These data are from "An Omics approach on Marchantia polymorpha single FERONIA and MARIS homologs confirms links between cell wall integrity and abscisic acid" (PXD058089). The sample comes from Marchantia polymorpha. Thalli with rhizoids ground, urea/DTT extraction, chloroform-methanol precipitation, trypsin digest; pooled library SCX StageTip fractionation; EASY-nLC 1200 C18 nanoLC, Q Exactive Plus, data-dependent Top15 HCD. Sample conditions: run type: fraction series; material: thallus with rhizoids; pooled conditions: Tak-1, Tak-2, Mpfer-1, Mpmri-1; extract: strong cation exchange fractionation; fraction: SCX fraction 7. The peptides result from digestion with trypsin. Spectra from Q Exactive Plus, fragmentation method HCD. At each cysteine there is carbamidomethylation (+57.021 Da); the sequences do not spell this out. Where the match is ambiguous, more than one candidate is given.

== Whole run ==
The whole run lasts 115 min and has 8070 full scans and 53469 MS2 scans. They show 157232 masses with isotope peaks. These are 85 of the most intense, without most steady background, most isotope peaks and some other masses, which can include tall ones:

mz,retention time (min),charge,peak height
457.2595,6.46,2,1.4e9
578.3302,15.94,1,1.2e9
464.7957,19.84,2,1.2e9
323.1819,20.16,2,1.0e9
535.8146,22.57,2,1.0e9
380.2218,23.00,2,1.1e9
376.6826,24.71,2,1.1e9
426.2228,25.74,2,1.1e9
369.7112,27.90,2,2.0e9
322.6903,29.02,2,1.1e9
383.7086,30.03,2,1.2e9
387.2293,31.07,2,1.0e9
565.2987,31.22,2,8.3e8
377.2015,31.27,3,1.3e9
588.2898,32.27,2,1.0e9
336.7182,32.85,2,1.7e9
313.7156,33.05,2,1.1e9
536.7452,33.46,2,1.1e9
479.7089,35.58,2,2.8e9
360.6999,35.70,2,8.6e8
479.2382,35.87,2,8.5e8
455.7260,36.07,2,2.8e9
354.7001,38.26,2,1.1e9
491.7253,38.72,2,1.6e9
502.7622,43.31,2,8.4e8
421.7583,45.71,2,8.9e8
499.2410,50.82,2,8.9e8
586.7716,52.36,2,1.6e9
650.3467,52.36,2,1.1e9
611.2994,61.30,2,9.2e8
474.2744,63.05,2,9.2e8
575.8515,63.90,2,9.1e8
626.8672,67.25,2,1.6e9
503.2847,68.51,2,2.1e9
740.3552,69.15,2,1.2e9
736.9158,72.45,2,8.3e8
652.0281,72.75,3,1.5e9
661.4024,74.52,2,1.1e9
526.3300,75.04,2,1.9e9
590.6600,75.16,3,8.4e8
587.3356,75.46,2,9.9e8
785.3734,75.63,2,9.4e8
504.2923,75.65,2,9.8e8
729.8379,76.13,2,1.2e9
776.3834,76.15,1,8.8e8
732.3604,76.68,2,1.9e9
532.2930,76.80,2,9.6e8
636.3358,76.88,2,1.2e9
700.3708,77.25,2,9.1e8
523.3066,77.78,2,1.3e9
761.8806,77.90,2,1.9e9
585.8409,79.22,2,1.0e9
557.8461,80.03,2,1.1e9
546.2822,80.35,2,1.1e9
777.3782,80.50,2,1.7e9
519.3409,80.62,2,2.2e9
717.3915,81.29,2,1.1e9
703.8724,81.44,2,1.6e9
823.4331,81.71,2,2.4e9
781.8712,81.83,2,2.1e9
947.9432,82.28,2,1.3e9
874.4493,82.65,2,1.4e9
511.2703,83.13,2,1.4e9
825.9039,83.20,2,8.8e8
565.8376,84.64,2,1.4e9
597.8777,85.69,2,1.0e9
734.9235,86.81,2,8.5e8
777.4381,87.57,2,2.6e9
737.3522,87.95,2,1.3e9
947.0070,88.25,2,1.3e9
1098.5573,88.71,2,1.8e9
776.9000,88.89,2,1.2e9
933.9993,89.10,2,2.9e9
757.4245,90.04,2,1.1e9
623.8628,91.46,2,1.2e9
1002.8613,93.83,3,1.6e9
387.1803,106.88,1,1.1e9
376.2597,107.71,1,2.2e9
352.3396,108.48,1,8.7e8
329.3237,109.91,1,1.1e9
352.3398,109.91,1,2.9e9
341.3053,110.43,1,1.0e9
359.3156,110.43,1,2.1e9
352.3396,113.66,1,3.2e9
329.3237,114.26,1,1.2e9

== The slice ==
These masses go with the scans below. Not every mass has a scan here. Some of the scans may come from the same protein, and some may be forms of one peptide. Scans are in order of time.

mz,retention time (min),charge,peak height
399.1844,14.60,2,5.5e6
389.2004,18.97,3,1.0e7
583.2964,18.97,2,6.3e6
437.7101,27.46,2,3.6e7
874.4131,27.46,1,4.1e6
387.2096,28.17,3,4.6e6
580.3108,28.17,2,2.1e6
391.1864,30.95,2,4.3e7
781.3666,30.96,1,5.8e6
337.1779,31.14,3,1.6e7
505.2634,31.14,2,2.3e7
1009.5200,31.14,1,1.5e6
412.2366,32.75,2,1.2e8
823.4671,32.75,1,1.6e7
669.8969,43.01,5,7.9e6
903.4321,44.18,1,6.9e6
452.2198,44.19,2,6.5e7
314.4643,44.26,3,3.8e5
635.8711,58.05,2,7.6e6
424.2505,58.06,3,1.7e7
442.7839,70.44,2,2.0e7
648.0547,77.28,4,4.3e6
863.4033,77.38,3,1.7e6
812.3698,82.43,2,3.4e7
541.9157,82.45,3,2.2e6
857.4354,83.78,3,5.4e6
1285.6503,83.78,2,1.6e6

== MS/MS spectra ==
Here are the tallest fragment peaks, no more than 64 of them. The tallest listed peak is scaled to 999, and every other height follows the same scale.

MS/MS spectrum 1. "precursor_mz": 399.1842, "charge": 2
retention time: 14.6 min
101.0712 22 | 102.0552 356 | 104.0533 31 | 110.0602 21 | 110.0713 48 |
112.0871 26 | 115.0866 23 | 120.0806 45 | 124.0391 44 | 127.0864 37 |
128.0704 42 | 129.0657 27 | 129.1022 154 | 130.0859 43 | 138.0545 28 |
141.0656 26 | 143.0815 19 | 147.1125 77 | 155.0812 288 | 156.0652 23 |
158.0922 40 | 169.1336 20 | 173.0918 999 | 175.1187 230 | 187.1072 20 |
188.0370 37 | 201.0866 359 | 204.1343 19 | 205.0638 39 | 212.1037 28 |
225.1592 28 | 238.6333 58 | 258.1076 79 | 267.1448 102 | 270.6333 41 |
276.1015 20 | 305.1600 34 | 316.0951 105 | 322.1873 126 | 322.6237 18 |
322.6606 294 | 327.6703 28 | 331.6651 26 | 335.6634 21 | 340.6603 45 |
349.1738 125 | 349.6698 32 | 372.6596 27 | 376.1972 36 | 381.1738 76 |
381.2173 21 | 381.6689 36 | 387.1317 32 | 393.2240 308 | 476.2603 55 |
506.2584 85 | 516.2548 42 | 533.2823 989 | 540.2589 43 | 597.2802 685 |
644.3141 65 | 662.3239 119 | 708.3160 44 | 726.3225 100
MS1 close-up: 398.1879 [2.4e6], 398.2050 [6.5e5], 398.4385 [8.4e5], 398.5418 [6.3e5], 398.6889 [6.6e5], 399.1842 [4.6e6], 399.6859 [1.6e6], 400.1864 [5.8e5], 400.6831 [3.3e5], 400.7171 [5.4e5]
Assigned peaks:
102.0552 → imm(E)
104.0533 → imm(M)
112.0871 → imm(R-NH3)
120.0806 → imm(F)
158.0922 → y1-NH3
173.0918 → a2
175.1187 → y1
201.0866 → b2
205.0638 → int GM(+15.99)
238.6333 → y4-CH4SO++
258.1076 → b3
270.6333 → y4++
276.1015 → int GM(+15.99)A
305.1600 → y2-NH3
322.1873 → y2
376.1972 → y3-NH3
387.1317 → b4-H2O
393.2240 → y3
476.2603 → y4-CH4SO
533.2823 → y5-CH4SO
540.2589 → y4
597.2802 → y5
662.3239 → y6-CH4SO
708.3160 → y6-H2O
726.3225 → y6
Rank 1: AEGM(+15.99)AFR [0.99]
Source protein: Uncharacterized protein (AXG93_163s1290, A0A176VFC2)

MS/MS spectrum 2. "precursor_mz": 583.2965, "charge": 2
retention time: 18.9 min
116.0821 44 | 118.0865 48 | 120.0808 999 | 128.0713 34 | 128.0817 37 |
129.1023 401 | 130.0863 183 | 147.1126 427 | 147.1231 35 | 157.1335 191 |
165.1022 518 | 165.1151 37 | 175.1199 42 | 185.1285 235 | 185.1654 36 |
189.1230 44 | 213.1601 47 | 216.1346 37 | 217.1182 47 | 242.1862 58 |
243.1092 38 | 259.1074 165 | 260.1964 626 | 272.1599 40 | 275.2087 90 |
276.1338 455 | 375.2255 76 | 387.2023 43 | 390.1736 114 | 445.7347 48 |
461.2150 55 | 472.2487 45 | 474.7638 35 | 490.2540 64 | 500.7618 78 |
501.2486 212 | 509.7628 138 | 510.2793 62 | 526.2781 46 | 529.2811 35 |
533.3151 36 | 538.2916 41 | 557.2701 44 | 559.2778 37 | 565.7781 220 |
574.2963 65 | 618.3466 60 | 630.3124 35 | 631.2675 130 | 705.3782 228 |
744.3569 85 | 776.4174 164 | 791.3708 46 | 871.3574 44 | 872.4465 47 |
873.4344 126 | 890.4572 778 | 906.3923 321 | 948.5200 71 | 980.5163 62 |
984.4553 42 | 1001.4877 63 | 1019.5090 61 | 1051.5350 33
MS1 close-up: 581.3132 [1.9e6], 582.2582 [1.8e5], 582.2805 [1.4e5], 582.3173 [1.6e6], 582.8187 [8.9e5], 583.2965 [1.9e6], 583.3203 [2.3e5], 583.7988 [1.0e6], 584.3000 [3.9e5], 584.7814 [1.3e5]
Assigned peaks:
120.0808 → imm(F)
129.1023 → y1-H2O
130.0863 → y1-NH3
147.1126 → y1
216.1346 → int SK
242.1862 → y2-H2O
243.1092 → int QN
259.1074 → b2-NH3
260.1964 → y2
276.1338 → b2
375.2255 → y3
390.1736 → b3
445.7347 → y8++
461.2150 → b4
472.2487 → y4-H2O
490.2540 → y4
500.7618 → y9-H2O++
501.2486 → y9-NH3++
509.7628 → y9++
574.2963 → prec-H2O++
618.3466 → y5
705.3782 → y6
776.4174 → y7
791.3708 → b7
872.4465 → y8-H2O
873.4344 → y8-NH3
890.4572 → y8
906.3923 → b8
1001.4877 → b9-H2O
Rank 1: FQNASKDDLK [0.99]
Source protein: Endoplasmin homolog (AXG93_4324s1130, A0A176VZX9)

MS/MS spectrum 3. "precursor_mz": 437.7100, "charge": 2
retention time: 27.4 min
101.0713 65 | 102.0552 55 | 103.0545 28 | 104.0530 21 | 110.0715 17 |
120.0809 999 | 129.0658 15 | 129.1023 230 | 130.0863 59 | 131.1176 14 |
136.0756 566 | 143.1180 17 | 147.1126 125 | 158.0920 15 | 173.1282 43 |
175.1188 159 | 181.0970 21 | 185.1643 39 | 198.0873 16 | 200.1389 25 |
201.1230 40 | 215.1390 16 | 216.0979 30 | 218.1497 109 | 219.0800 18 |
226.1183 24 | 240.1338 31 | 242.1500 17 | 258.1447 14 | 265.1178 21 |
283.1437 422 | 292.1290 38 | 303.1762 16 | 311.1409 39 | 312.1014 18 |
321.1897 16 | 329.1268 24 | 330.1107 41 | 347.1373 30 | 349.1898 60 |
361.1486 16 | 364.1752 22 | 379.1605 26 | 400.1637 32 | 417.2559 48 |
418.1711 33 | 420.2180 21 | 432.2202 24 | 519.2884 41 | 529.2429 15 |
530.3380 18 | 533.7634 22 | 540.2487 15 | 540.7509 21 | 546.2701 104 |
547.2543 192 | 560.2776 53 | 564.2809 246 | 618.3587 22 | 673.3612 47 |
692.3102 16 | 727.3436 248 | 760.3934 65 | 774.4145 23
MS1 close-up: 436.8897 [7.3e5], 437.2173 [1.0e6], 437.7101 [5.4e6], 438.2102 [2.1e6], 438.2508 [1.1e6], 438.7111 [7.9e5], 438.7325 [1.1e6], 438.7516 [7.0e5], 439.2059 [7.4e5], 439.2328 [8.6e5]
Assigned peaks:
101.0713 → imm(Q)
104.0530 → imm(M)
120.0809 → imm(F)
129.1023 → y1-H2O
130.0863 → y1-NH3
136.0756 → imm(Y)
147.1126 → y1
198.0873 → int QS-H2O
200.1389 → y2-H2O
201.1230 → y2-NH3
216.0979 → int QS
218.1497 → y2
219.0800 → int SM
283.1437 → a2
292.1290 → int YQ
311.1409 → b2
329.1268 → int QSM-H2O
347.1373 → int QSM
349.1898 → y3
361.1486 → int YQS-H2O
364.1752 → y6++
379.1605 → int YQS
546.2701 → y5-H2O
547.2543 → y5-NH3
564.2809 → y5
727.3436 → y6
Rank 1: FYQSMAK [0.95]
Source protein: Endoplasmin homolog (AXG93_4324s1130, A0A176VZX9)

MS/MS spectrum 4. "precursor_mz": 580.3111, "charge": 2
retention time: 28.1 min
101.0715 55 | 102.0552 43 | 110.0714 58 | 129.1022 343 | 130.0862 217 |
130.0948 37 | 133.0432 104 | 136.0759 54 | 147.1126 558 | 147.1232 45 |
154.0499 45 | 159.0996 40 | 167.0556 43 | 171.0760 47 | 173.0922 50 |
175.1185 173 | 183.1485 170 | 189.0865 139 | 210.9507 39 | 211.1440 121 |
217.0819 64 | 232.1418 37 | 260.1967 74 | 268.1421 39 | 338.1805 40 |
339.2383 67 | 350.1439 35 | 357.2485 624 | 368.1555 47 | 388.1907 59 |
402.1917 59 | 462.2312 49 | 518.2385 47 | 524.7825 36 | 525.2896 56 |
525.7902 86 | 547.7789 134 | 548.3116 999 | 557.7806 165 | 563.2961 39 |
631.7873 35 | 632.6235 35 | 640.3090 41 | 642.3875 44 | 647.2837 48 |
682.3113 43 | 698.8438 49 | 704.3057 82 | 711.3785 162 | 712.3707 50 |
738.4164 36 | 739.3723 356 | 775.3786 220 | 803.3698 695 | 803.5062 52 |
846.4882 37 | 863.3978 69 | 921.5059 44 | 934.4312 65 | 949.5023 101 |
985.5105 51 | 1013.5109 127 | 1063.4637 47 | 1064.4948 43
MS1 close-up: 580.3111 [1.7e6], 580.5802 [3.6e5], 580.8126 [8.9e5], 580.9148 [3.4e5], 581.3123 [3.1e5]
Assigned peaks:
102.0552 → imm(E)
129.1022 → y1-H2O
130.0862 → y1-NH3
147.1126 → y1
260.1967 → y2
339.2383 → y3-H2O
357.2485 → y3
402.1917 → b7++
518.2385 → b4
548.3116 → prec-CH4SO++
640.3090 → b6-CH4SO
642.3875 → y6
647.2837 → b5
704.3057 → b6
739.3723 → b7-CH4SO
775.3786 → a7
803.3698 → b7
985.5105 → a9
1013.5109 → b9
Rank 1: VRM(+15.99)DEGVPLK [0.99]
Source protein: Uncharacterized protein (AXG93_163s1290, A0A176VFC2)

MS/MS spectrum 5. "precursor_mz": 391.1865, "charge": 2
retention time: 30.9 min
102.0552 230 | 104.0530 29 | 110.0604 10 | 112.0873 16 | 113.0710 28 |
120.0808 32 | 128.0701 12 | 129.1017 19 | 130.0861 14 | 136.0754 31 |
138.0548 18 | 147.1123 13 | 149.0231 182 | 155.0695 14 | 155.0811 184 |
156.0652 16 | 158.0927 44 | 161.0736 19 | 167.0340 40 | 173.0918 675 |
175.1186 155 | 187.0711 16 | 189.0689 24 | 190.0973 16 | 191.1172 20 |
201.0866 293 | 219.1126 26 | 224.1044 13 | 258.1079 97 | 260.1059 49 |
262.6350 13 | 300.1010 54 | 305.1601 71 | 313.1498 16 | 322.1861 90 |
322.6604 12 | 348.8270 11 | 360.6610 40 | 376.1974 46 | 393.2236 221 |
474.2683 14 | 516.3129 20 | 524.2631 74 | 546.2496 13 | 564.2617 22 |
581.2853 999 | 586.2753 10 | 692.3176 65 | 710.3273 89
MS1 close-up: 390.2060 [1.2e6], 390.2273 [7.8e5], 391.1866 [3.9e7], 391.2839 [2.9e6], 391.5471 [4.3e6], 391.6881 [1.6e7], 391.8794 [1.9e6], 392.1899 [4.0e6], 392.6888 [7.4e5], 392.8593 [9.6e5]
Relative to scan 1, the neutral mass is about 16.00 Da lighter. Recurring here: scan 1's b2, b3, y1, y2 and y3. Shifted by that mass, divided by the ion's charge: scan 1's y4 to 524.2631, y4++ to 262.6350, y5 to 581.2853, y6 to 710.3273.
Assigned peaks:
102.0552 → imm(E)
104.0530 → imm(M)
112.0873 → imm(R-NH3)
120.0808 → imm(F)
158.0927 → y1-NH3
161.0736 → int GM-CO
173.0918 → a2
175.1186 → y1
187.0711 → int EG
189.0689 → int GM
191.1172 → int AF-CO
201.0866 → b2
219.1126 → int AF
258.1079 → b3
260.1059 → int GMA
262.6350 → y4++
305.1601 → y2-NH3
322.1861 → y2
376.1974 → y3-NH3
393.2236 → y3
524.2631 → y4
564.2617 → y5-NH3
581.2853 → y5
692.3176 → y6-H2O
710.3273 → y6
Rank 1: AEGMAFR [0.99]
Source protein: Uncharacterized protein (AXG93_163s1290, A0A176VFC2)

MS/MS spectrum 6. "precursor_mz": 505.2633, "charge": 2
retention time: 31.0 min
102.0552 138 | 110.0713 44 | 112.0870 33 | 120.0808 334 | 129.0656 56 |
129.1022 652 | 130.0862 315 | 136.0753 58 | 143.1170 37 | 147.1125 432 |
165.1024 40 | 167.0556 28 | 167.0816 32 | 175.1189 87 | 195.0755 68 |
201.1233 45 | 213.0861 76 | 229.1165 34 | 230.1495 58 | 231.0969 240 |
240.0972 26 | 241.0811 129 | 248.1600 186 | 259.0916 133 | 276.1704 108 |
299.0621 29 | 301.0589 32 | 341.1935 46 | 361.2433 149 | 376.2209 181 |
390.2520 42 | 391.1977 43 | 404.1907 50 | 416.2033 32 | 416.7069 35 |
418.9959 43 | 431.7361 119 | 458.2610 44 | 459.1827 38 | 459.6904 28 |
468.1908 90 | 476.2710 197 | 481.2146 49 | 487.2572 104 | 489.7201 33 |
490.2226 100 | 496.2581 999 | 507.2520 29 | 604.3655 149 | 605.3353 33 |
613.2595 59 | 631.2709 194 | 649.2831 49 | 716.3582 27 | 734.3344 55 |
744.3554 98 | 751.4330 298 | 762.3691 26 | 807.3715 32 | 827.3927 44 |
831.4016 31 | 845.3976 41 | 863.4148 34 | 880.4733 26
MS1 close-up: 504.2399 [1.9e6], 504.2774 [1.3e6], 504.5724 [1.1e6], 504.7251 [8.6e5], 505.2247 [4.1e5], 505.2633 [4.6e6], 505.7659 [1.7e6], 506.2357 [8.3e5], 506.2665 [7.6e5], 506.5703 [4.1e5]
Assigned peaks:
102.0552 → a1
120.0808 → imm(F)
129.1022 → y1-H2O
130.0862 → y1-NH3
147.1125 → y1
201.1233 → int DL-CO
229.1165 → int DL
230.1495 → y2-H2O
231.0969 → a2
241.0811 → b2-H2O
248.1600 → y2
259.0916 → b2
276.1704 → int FK
361.2433 → y3
376.2209 → y6++
391.1977 → int FKD
431.7361 → y7-H2O++
458.2610 → y4-H2O
476.2710 → y4
496.2581 → prec-H2O++
604.3655 → y5
631.2709 → b5-H2O
649.2831 → b5
744.3554 → b6-H2O
751.4330 → y6
762.3691 → b6
845.3976 → b7-H2O
863.4148 → b7
880.4733 → y7
Rank 1: EEFKDLTK [0.99]
Source protein: Endoplasmin homolog (AXG93_4324s1130, A0A176VZX9)

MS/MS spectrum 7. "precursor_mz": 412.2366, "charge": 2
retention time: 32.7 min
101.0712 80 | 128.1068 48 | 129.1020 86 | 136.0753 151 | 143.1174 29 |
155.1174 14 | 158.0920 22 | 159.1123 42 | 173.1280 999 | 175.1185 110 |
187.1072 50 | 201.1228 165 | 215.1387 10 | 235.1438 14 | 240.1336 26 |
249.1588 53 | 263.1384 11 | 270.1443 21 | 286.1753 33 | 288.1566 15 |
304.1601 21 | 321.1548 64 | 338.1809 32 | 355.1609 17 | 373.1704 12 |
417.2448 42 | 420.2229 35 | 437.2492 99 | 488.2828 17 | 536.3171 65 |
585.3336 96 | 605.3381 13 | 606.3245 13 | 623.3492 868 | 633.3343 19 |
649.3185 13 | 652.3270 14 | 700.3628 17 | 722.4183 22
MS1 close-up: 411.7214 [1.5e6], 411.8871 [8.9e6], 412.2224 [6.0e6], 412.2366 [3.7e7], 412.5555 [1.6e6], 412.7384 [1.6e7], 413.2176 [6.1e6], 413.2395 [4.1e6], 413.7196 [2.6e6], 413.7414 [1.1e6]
Assigned peaks:
136.0753 → imm(Y)
158.0920 → y1-NH3
159.1123 → int VS-CO
173.1280 → a2
175.1185 → y1
187.1072 → int VS
201.1228 → b2
235.1438 → int VY-CO
263.1384 → int VY
270.1443 → b3-H2O
286.1753 → int VSV
288.1566 → b3
321.1548 → y2-NH3
338.1809 → y2
420.2229 → y3-NH3
437.2492 → y3
536.3171 → y4
605.3381 → y5-H2O
606.3245 → y5-NH3
623.3492 → y5
722.4183 → y6
Rank 1: TVSVVYR [0.99]
Source protein: Uncharacterized protein (AXG93_163s1290, A0A176VFC2)

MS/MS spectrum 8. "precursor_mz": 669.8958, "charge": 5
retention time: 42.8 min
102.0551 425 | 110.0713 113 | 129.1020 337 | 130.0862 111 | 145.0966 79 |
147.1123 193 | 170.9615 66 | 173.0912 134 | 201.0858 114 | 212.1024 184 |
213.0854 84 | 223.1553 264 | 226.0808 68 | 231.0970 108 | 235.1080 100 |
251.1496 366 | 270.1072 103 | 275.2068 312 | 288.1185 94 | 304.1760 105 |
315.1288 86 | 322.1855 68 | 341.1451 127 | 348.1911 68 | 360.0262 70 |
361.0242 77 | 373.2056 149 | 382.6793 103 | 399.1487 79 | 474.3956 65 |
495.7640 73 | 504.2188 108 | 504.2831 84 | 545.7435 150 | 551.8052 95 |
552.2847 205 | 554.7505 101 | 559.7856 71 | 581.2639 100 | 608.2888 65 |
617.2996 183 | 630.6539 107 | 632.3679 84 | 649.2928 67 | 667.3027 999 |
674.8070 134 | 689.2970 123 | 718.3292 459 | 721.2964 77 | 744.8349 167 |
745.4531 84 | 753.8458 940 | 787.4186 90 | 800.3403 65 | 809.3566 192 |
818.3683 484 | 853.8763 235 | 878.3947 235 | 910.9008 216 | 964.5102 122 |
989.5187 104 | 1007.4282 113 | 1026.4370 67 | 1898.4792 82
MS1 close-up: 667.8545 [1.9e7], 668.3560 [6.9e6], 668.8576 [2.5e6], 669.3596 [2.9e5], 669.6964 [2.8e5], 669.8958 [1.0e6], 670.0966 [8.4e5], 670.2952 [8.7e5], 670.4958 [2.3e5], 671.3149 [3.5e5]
Assigned peaks:
102.0551 → imm(E)
110.0713 → imm(H)
129.1020 → y1-H2O
130.0862 → y1-NH3
145.0966 → int AT-CO
147.1123 → y1
173.0912 → int AT
201.0858 → int AE
212.1024 → int PN
213.0854 → int DP
223.1553 → a2
231.0970 → int TE
251.1496 → b2
270.1072 → int TAD-H2O
275.2068 → y2
288.1185 → int TAD
304.1760 → b3-H2O
315.1288 → int ENA
322.1855 → b3
341.1451 → int PNE
373.2056 → y3-NH3
382.6793 → b7++
504.2188 → b9++
504.2831 → y4
545.7435 → b10-H2O++
554.7505 → b10++
559.7856 → y9++
581.2639 → b11-H2O++
608.2888 → y10-H2O++
617.2996 → y10++
632.3679 → y5
649.2928 → b6-H2O
667.3027 → b6
674.8070 → y11++
689.2970 → b13-H2O++
718.3292 → y12++
744.8349 → y13-H2O++
745.4531 → y6
753.8458 → y13++
809.3566 → y14-H2O++
818.3683 → y14++
853.8763 → y15++
878.3947 → b8
910.9008 → y16++
989.5187 → y8
1007.4282 → b9
Rank 1: HIATEDPNETADTENAEASDDEDEIKNDKK at M+1 [0.95] or HIATEDPNETADTEN(+0.98)AEASDDEDEIKNDKK [0.05]
The extra dalton could be deamidation or an isotope peak.
Source protein: Endoplasmin homolog (AXG93_4324s1130, A0A176VZX9)

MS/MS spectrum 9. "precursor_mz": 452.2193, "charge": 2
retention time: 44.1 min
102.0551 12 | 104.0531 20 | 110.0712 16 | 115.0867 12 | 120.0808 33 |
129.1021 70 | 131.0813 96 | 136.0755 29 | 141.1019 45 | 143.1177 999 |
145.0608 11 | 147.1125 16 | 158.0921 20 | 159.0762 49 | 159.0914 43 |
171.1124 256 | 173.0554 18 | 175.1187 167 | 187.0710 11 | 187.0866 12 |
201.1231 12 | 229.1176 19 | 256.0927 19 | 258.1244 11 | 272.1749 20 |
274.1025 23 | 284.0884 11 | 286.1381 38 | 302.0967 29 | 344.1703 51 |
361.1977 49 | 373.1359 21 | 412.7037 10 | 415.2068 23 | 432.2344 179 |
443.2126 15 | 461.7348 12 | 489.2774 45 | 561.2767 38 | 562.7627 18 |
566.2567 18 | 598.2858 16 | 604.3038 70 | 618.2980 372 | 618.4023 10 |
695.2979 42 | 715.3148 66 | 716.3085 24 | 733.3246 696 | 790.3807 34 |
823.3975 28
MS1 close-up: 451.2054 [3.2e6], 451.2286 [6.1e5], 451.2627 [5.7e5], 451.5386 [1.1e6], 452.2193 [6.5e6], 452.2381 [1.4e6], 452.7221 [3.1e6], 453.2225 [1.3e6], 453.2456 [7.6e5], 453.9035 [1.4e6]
Assigned peaks:
102.0551 → imm(E)
143.1177 → a2
145.0608 → int DG-CO
158.0921 → y1-NH3
159.0762 → int GE-CO
159.0914 → imm(W)
171.1124 → b2
173.0554 → int DG
175.1187 → y1
187.0710 → int GE
201.1231 → int LD-CO
229.1176 → int LD
258.1244 → int AW
284.0884 → int DGE-H2O
286.1381 → b3
302.0967 → int DGE
344.1703 → y2-NH3
361.1977 → y2
373.1359 → int DGEA
415.2068 → y3-NH3
432.2344 → y3
443.2126 → prec-H2O++
561.2767 → y4
618.2980 → y5
715.3148 → y6-H2O
733.3246 → y6
Rank 1: GLDGEAWR [0.99]
Source protein: Uncharacterized protein (AXG93_163s1290, A0A176VFC2)

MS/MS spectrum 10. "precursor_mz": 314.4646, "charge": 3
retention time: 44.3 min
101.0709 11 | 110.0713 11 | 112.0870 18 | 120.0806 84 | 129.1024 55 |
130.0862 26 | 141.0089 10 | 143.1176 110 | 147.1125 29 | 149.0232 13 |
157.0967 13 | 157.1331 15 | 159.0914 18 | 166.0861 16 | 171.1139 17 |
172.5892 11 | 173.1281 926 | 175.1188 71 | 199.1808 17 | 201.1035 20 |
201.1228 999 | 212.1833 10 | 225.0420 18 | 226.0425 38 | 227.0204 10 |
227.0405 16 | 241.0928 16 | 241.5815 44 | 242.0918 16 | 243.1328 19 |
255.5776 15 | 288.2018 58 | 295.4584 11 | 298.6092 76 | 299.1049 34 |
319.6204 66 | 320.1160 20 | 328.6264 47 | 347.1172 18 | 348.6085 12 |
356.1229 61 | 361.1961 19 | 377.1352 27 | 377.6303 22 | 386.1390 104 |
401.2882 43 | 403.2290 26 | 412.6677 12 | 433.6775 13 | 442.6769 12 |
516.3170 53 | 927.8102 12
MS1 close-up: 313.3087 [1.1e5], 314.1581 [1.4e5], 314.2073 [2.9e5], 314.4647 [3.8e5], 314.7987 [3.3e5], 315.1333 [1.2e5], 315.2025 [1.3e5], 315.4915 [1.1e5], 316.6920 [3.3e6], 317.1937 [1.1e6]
Compared with scan 9, the neutral mass is about 37.95 Da heavier. Shared peaks include scan 9's b2, y1 and y2.
Assigned peaks:
112.0870 → imm(R-NH3)
143.1176 → a2
159.0914 → imm(W)
171.1139 → b2
172.5892 → y2-NH3++
175.1188 → y1
295.4584 → y7+++
319.6204 → y5-H2O++
320.1160 → y5-NH3++
328.6264 → y5++
361.1961 → y2
377.1352 → y6-H2O++
377.6303 → y6-NH3++
386.1390 → y6++
433.6775 → y7-H2O++
442.6769 → y7++
Rank 1: GLDGEAWR, carrying a calcium ion in place of two protons (+37.947 Da) at an undetermined site [0.90]
Source protein: Uncharacterized protein (AXG93_163s1290, A0A176VFC2)

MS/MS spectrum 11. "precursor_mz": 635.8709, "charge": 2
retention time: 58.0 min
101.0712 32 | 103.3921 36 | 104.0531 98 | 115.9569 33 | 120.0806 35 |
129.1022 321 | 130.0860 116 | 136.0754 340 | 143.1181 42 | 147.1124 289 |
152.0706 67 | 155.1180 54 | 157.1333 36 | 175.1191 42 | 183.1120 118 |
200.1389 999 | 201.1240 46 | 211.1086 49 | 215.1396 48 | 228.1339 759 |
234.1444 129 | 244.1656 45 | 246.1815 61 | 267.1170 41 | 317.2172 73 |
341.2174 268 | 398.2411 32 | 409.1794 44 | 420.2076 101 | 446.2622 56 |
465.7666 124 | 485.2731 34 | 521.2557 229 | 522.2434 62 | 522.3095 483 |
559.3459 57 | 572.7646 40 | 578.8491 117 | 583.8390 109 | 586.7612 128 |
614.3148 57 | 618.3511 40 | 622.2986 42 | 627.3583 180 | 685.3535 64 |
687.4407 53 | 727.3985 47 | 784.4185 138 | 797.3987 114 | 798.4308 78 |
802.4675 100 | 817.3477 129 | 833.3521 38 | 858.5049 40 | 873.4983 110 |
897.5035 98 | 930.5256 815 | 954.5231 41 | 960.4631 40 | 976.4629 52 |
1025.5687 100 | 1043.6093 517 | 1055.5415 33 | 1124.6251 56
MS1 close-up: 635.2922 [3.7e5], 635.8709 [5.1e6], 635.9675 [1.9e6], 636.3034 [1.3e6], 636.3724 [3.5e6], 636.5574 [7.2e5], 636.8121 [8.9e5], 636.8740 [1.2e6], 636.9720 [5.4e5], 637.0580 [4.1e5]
Assigned peaks:
129.1022 → y1-H2O
130.0860 → y1-NH3
147.1124 → y1
200.1389 → a2
211.1086 → b2-NH3
228.1339 → b2
246.1815 → y2
317.2172 → y3
341.2174 → b3
398.2411 → b4
446.2622 → y4
465.7666 → y9++
522.3095 → y10++
559.3459 → y5
578.8491 → y11++
627.3583 → prec-NH3++
687.4407 → y6
802.4675 → y7
873.4983 → y8
930.5256 → y9
954.5231 → b9
1025.5687 → b10
1043.6093 → y10
1124.6251 → b11
Rank 1: NLLGADKIEAVK [0.99]
Source protein: Endoplasmin homolog (AXG93_4324s1130, A0A176VZX9)

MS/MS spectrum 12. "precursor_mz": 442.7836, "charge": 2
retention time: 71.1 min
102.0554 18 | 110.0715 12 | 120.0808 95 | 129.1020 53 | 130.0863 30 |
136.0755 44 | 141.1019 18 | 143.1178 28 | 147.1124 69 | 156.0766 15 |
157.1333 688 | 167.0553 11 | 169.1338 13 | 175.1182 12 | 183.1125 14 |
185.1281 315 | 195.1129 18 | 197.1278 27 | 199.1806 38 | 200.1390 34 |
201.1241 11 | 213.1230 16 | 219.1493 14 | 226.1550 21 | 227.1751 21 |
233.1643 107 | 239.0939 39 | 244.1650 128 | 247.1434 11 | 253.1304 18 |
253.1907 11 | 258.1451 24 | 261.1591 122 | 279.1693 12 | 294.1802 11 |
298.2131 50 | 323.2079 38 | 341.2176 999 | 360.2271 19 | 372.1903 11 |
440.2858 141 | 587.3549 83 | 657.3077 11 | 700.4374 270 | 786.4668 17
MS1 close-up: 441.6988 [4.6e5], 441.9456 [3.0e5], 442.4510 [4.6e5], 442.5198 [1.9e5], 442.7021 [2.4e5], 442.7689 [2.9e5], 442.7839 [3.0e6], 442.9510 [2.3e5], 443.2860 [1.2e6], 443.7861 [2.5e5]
Assigned peaks:
120.0808 → imm(F)
129.1020 → y1-H2O
130.0863 → y1-NH3
147.1124 → y1
157.1333 → a2
169.1338 → int VP-CO
185.1281 → b2
195.1129 → int PP
197.1278 → int VP
199.1806 → int IL-CO
219.1493 → int FV-CO
226.1550 → y2-H2O
227.1751 → int IL
233.1643 → int LF-CO
244.1650 → y2
247.1434 → int FV
261.1591 → int LF
294.1802 → y5++
298.2131 → b3
323.2079 → y3-H2O
341.2176 → y3
360.2271 → int LFV
440.2858 → y4
587.3549 → y5
700.4374 → y6
Rank 1: AILFVPPK [0.99]
Source protein: Endoplasmin homolog (AXG93_4324s1130, A0A176VZX9)

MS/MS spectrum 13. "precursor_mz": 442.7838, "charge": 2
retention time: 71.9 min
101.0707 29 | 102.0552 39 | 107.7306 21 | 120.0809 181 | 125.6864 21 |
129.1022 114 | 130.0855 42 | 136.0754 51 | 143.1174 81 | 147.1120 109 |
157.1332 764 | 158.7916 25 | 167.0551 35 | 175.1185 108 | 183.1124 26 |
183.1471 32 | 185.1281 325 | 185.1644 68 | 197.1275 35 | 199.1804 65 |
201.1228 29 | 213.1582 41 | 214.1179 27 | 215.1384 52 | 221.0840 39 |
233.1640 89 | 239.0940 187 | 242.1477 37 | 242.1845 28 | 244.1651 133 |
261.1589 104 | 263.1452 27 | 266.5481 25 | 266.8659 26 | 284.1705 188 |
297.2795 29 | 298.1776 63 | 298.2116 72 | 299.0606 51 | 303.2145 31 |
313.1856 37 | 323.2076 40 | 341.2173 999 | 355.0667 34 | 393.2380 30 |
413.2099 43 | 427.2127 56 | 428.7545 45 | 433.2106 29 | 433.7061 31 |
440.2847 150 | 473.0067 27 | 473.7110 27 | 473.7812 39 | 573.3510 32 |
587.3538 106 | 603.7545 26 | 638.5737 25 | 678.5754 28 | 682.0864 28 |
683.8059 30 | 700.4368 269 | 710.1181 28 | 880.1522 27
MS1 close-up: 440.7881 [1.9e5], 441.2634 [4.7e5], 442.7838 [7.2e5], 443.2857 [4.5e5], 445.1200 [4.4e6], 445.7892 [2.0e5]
Same precursor as scan 12. Recurring here: that scan's b2, b3, y1, y2, y3, y4, y5 and y6.
Assigned peaks:
120.0809 → imm(F)
129.1022 → y1-H2O
130.0855 → y1-NH3
147.1120 → y1
157.1332 → a2
185.1281 → b2
197.1275 → int VP
233.1640 → int LF-CO
244.1651 → y2
261.1589 → int LF
298.2116 → b3
323.2076 → y3-H2O
341.2173 → y3
440.2847 → y4
587.3538 → y5
700.4368 → y6
Rank 1: AILFVPPK [0.99]
Source protein: Endoplasmin homolog (AXG93_4324s1130, A0A176VZX9)

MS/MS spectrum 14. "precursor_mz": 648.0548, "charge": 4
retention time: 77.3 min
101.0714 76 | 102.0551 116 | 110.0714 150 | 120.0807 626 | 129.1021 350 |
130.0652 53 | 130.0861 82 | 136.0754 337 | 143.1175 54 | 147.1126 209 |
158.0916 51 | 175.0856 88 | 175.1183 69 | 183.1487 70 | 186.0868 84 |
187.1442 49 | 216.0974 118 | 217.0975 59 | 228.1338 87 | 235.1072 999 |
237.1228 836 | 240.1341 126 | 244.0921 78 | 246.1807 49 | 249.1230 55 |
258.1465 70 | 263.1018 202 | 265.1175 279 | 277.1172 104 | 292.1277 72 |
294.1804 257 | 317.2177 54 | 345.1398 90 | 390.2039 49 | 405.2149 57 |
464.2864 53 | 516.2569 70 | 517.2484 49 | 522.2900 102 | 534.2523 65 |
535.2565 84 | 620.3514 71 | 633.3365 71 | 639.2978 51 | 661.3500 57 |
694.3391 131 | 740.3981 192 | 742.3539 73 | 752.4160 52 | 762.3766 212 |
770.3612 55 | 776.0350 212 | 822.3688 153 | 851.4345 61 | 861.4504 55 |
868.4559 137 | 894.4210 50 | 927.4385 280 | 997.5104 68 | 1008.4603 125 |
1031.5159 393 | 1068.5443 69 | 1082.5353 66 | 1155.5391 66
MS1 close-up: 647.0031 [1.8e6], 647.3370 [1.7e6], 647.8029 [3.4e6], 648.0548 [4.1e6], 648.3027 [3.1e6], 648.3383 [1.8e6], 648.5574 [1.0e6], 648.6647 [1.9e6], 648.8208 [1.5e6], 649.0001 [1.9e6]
Assigned peaks:
102.0551 → imm(E)
110.0714 → imm(H)
120.0807 → imm(F)
129.1021 → y1-H2O
130.0861 → y1-NH3
136.0754 → imm(Y)
147.1126 → y1
158.0916 → int NA-CO
186.0868 → int NA
216.0974 → int TN
235.1072 → a2
237.1228 → int YT-CO
240.1341 → int EK-H2O
244.0921 → int NE
249.1230 → int FT
258.1465 → int EK
263.1018 → b2
265.1175 → int YT
277.1172 → int EF
294.1804 → y2
345.1398 → int TNE
405.2149 → y3-H2O
522.2900 → y4
694.3391 → y6
742.3539 → y19+++
776.0350 → y20+++
822.3688 → y14++
894.4210 → y8
927.4385 → y16++
1008.4603 → y9
1155.5391 → y10
Rank 1: DFTNEKPISYTHFNAEGDVEFK at M+1 [0.98]
Source protein: Endoplasmin homolog (AXG93_4324s1130, A0A176VZX9)

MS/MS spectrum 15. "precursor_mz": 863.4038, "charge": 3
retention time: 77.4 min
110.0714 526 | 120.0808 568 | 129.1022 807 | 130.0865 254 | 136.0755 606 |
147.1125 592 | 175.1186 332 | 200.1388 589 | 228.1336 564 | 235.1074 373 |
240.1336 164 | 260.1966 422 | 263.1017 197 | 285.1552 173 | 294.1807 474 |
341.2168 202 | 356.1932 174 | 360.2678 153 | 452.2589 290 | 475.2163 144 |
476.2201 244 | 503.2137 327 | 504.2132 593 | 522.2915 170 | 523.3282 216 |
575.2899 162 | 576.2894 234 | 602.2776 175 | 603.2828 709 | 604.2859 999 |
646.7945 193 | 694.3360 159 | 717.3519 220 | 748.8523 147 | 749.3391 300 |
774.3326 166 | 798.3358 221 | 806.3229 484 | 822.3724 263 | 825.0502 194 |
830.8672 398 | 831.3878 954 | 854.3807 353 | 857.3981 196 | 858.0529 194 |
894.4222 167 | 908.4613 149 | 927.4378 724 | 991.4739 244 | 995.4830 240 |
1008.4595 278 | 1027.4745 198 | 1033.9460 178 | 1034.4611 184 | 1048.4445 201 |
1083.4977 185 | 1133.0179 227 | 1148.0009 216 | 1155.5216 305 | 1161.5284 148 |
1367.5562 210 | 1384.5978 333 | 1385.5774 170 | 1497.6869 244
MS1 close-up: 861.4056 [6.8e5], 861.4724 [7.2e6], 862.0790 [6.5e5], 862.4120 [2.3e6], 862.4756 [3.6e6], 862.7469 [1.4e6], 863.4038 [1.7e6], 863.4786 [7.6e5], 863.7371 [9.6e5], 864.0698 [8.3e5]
Assigned peaks:
110.0714 → imm(H)
120.0808 → imm(F)
129.1022 → y1-H2O
130.0865 → y1-NH3
136.0755 → imm(Y)
147.1125 → y1
235.1074 → a2
263.1017 → b2
294.1807 → y2
522.2915 → y4
646.7945 → y11++
694.3360 → y6
717.3519 → b12++
822.3724 → y14++
857.3981 → prec-H2O+++
894.4222 → y8
927.4378 → y16++
991.4739 → y17++
1008.4595 → y9
1033.9460 → b18++
1083.4977 → b19++
1148.0009 → b20++
1155.5216 → y10
Rank 1: DFTNEKPISYTHFNAEGDVEFK [0.99]
Source protein: Endoplasmin homolog (AXG93_4324s1130, A0A176VZX9)

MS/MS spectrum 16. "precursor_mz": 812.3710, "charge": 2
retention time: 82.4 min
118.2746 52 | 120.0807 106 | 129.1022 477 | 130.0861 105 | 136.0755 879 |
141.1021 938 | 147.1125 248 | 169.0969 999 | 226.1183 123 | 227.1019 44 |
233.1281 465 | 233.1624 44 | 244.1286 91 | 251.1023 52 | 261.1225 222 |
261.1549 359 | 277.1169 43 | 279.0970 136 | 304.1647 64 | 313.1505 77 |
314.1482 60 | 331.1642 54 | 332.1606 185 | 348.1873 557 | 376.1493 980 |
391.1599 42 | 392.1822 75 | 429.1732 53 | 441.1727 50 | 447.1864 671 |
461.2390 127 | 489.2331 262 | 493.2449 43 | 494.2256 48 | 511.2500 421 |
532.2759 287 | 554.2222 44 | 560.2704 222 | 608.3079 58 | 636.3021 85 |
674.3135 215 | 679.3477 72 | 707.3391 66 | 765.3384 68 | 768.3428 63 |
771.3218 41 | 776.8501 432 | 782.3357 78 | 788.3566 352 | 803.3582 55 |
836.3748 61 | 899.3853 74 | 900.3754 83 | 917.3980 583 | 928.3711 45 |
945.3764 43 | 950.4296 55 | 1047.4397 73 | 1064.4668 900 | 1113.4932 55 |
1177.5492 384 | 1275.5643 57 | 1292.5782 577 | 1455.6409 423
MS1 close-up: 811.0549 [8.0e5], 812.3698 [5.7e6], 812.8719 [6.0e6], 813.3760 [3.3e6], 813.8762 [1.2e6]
Assigned peaks:
120.0807 → imm(F)
129.1022 → y1-H2O
130.0861 → y1-NH3
136.0755 → imm(Y)
141.1021 → a2
147.1125 → y1
169.0969 → b2
233.1281 → int PY-CO
244.1286 → y2-NH3
251.1023 → int YS
261.1225 → int PY
261.1549 → y2
277.1169 → int FE
279.0970 → int YD
304.1647 → a3
314.1482 → b3-H2O
331.1642 → y3-NH3
332.1606 → b3
348.1873 → y3
376.1493 → int PYD
391.1599 → int FEN
392.1822 → int YDL
429.1732 → b4-H2O
441.1727 → int NYY
447.1864 → b4
489.2331 → int PYDL
493.2449 → y4-H2O
494.2256 → y4-NH3
511.2500 → y4
532.2759 → a5
554.2222 → int FENY
560.2704 → b5
636.3021 → int PYDLF
674.3135 → y5
679.3477 → a6
707.3391 → b6
768.3428 → y12-NH3++
776.8501 → y12++
788.3566 → y6
803.3582 → prec-H2O++
836.3748 → b7
899.3853 → y7-H2O
900.3754 → y7-NH3
917.3980 → y7
950.4296 → b8
1047.4397 → y8-NH3
1064.4668 → y8
1113.4932 → b9
1177.5492 → y9
1292.5782 → y10
1455.6409 → y11
Rank 1: APYDLFENYYSNK [0.99]
Source protein: Endoplasmin homolog (AXG93_4324s1130, A0A176VZX9)

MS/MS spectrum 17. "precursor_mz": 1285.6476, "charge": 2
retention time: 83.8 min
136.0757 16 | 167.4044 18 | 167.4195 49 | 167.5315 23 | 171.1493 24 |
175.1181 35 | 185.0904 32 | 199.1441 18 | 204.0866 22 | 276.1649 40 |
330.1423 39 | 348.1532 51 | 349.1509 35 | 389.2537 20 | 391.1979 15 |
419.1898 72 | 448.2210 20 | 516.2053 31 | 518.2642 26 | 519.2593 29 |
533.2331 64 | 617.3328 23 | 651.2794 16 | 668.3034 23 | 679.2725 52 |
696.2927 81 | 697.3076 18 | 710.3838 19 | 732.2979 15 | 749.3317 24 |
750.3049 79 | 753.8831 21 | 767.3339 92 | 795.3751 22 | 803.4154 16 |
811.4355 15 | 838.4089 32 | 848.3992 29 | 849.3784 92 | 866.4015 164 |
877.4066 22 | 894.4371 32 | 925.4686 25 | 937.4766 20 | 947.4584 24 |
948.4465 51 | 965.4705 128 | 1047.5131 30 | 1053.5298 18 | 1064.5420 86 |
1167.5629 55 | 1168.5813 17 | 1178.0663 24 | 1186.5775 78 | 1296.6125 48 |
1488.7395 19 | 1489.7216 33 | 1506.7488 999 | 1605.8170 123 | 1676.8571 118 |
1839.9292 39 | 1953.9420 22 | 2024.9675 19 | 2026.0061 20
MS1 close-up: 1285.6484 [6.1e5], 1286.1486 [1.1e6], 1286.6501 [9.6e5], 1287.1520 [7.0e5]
Assigned peaks:
136.0757 → imm(Y)
171.1493 → a2
175.1181 → y1
185.0904 → int PS
199.1441 → b2
276.1649 → y2
330.1423 → int PSY-H2O
348.1532 → int PSY
349.1509 → int YAN
389.2537 → y3
419.1898 → int PSYA
448.2210 → int NYAV
533.2331 → int PSYAN
617.3328 → b6
696.2927 → int PSYANY
710.3838 → y6
753.8831 → y13++
803.4154 → y14++
811.4355 → y7
877.4066 → b8-NH3
894.4371 → b8
925.4686 → y8
937.4766 → a9
947.4584 → b9-H2O
948.4465 → b9-NH3
965.4705 → b9
1047.5131 → b10-NH3
1053.5298 → y9
1064.5420 → b10
1167.5629 → y10
1178.0663 → y21-NH3++
1186.5775 → y21++
1296.6125 → y11
1488.7395 → y13-H2O
1489.7216 → y13-NH3
1506.7488 → y13
1605.8170 → y14
1676.8571 → y15
1839.9292 → y16
1953.9420 → y17
2024.9675 → y18
Rank 1: VVPSYANYAVPIENQNTSSFITR [0.99]
Source protein: Uncharacterized protein (AXG93_163s1290, A0A176VFC2)

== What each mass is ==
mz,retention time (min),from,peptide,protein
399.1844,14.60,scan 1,AEGM(+15.99)AFR,Uncharacterized protein (A0A176VFC2)
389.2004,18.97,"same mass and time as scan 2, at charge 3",FQNASKDDLK,Endoplasmin homolog (A0A176VZX9)
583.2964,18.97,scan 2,FQNASKDDLK,Endoplasmin homolog (A0A176VZX9)
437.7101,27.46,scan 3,FYQSMAK,Endoplasmin homolog (A0A176VZX9)
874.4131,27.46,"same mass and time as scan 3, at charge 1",FYQSMAK,Endoplasmin homolog (A0A176VZX9)
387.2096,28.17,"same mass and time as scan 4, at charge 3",VRM(+15.99)DEGVPLK,Uncharacterized protein (A0A176VFC2)
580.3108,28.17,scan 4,VRM(+15.99)DEGVPLK,Uncharacterized protein (A0A176VFC2)
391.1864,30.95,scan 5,AEGMAFR,Uncharacterized protein (A0A176VFC2)
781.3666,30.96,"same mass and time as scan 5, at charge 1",AEGMAFR,Uncharacterized protein (A0A176VFC2)
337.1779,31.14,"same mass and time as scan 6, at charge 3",EEFKDLTK,Endoplasmin homolog (A0A176VZX9)
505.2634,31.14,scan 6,EEFKDLTK,Endoplasmin homolog (A0A176VZX9)
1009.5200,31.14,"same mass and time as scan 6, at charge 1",EEFKDLTK,Endoplasmin homolog (A0A176VZX9)
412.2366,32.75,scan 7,TVSVVYR,Uncharacterized protein (A0A176VFC2)
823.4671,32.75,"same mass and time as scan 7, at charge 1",TVSVVYR,Uncharacterized protein (A0A176VFC2)
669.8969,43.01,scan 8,HIATEDPNETADTENAEASDDEDEIKNDKK at M+1,Endoplasmin homolog (A0A176VZX9)
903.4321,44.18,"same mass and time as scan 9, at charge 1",GLDGEAWR,Uncharacterized protein (A0A176VFC2)
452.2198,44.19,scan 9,GLDGEAWR,Uncharacterized protein (A0A176VFC2)
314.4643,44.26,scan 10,"GLDGEAWR, carrying a calcium ion in place of two protons (+37.947 Da) at an undetermined site",Uncharacterized protein (A0A176VFC2)
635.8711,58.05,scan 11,NLLGADKIEAVK,Endoplasmin homolog (A0A176VZX9)
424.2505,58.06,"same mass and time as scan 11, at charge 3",NLLGADKIEAVK,Endoplasmin homolog (A0A176VZX9)
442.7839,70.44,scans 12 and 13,AILFVPPK,Endoplasmin homolog (A0A176VZX9)
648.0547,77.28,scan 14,DFTNEKPISYTHFNAEGDVEFK at M+1,Endoplasmin homolog (A0A176VZX9)
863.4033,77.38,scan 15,DFTNEKPISYTHFNAEGDVEFK,Endoplasmin homolog (A0A176VZX9)
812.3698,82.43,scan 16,APYDLFENYYSNK,Endoplasmin homolog (A0A176VZX9)
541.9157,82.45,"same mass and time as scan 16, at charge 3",APYDLFENYYSNK,Endoplasmin homolog (A0A176VZX9)
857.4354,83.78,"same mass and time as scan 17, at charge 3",VVPSYANYAVPIENQNTSSFITR,Uncharacterized protein (A0A176VFC2)
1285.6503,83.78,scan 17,VVPSYANYAVPIENQNTSSFITR,Uncharacterized protein (A0A176VFC2)

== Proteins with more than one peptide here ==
- Scans 1, 4, 5, 7, 9, 10 and 17: 5 peptides of Uncharacterized protein (AXG93_163s1290, A0A176VFC2). These scans cover residues 71-93, 113-122, 155-161, 166-173 and 193-199 of its 218 residues.
- Scans 2, 3, 6, 8, 11, 12, 13, 14, 15 and 16: 8 peptides of Endoplasmin homolog (AXG93_4324s1130, A0A176VZX9). These scans cover residues 367-416, 484-513, 623-632, 647-654 and 658-669 of its 844 residues.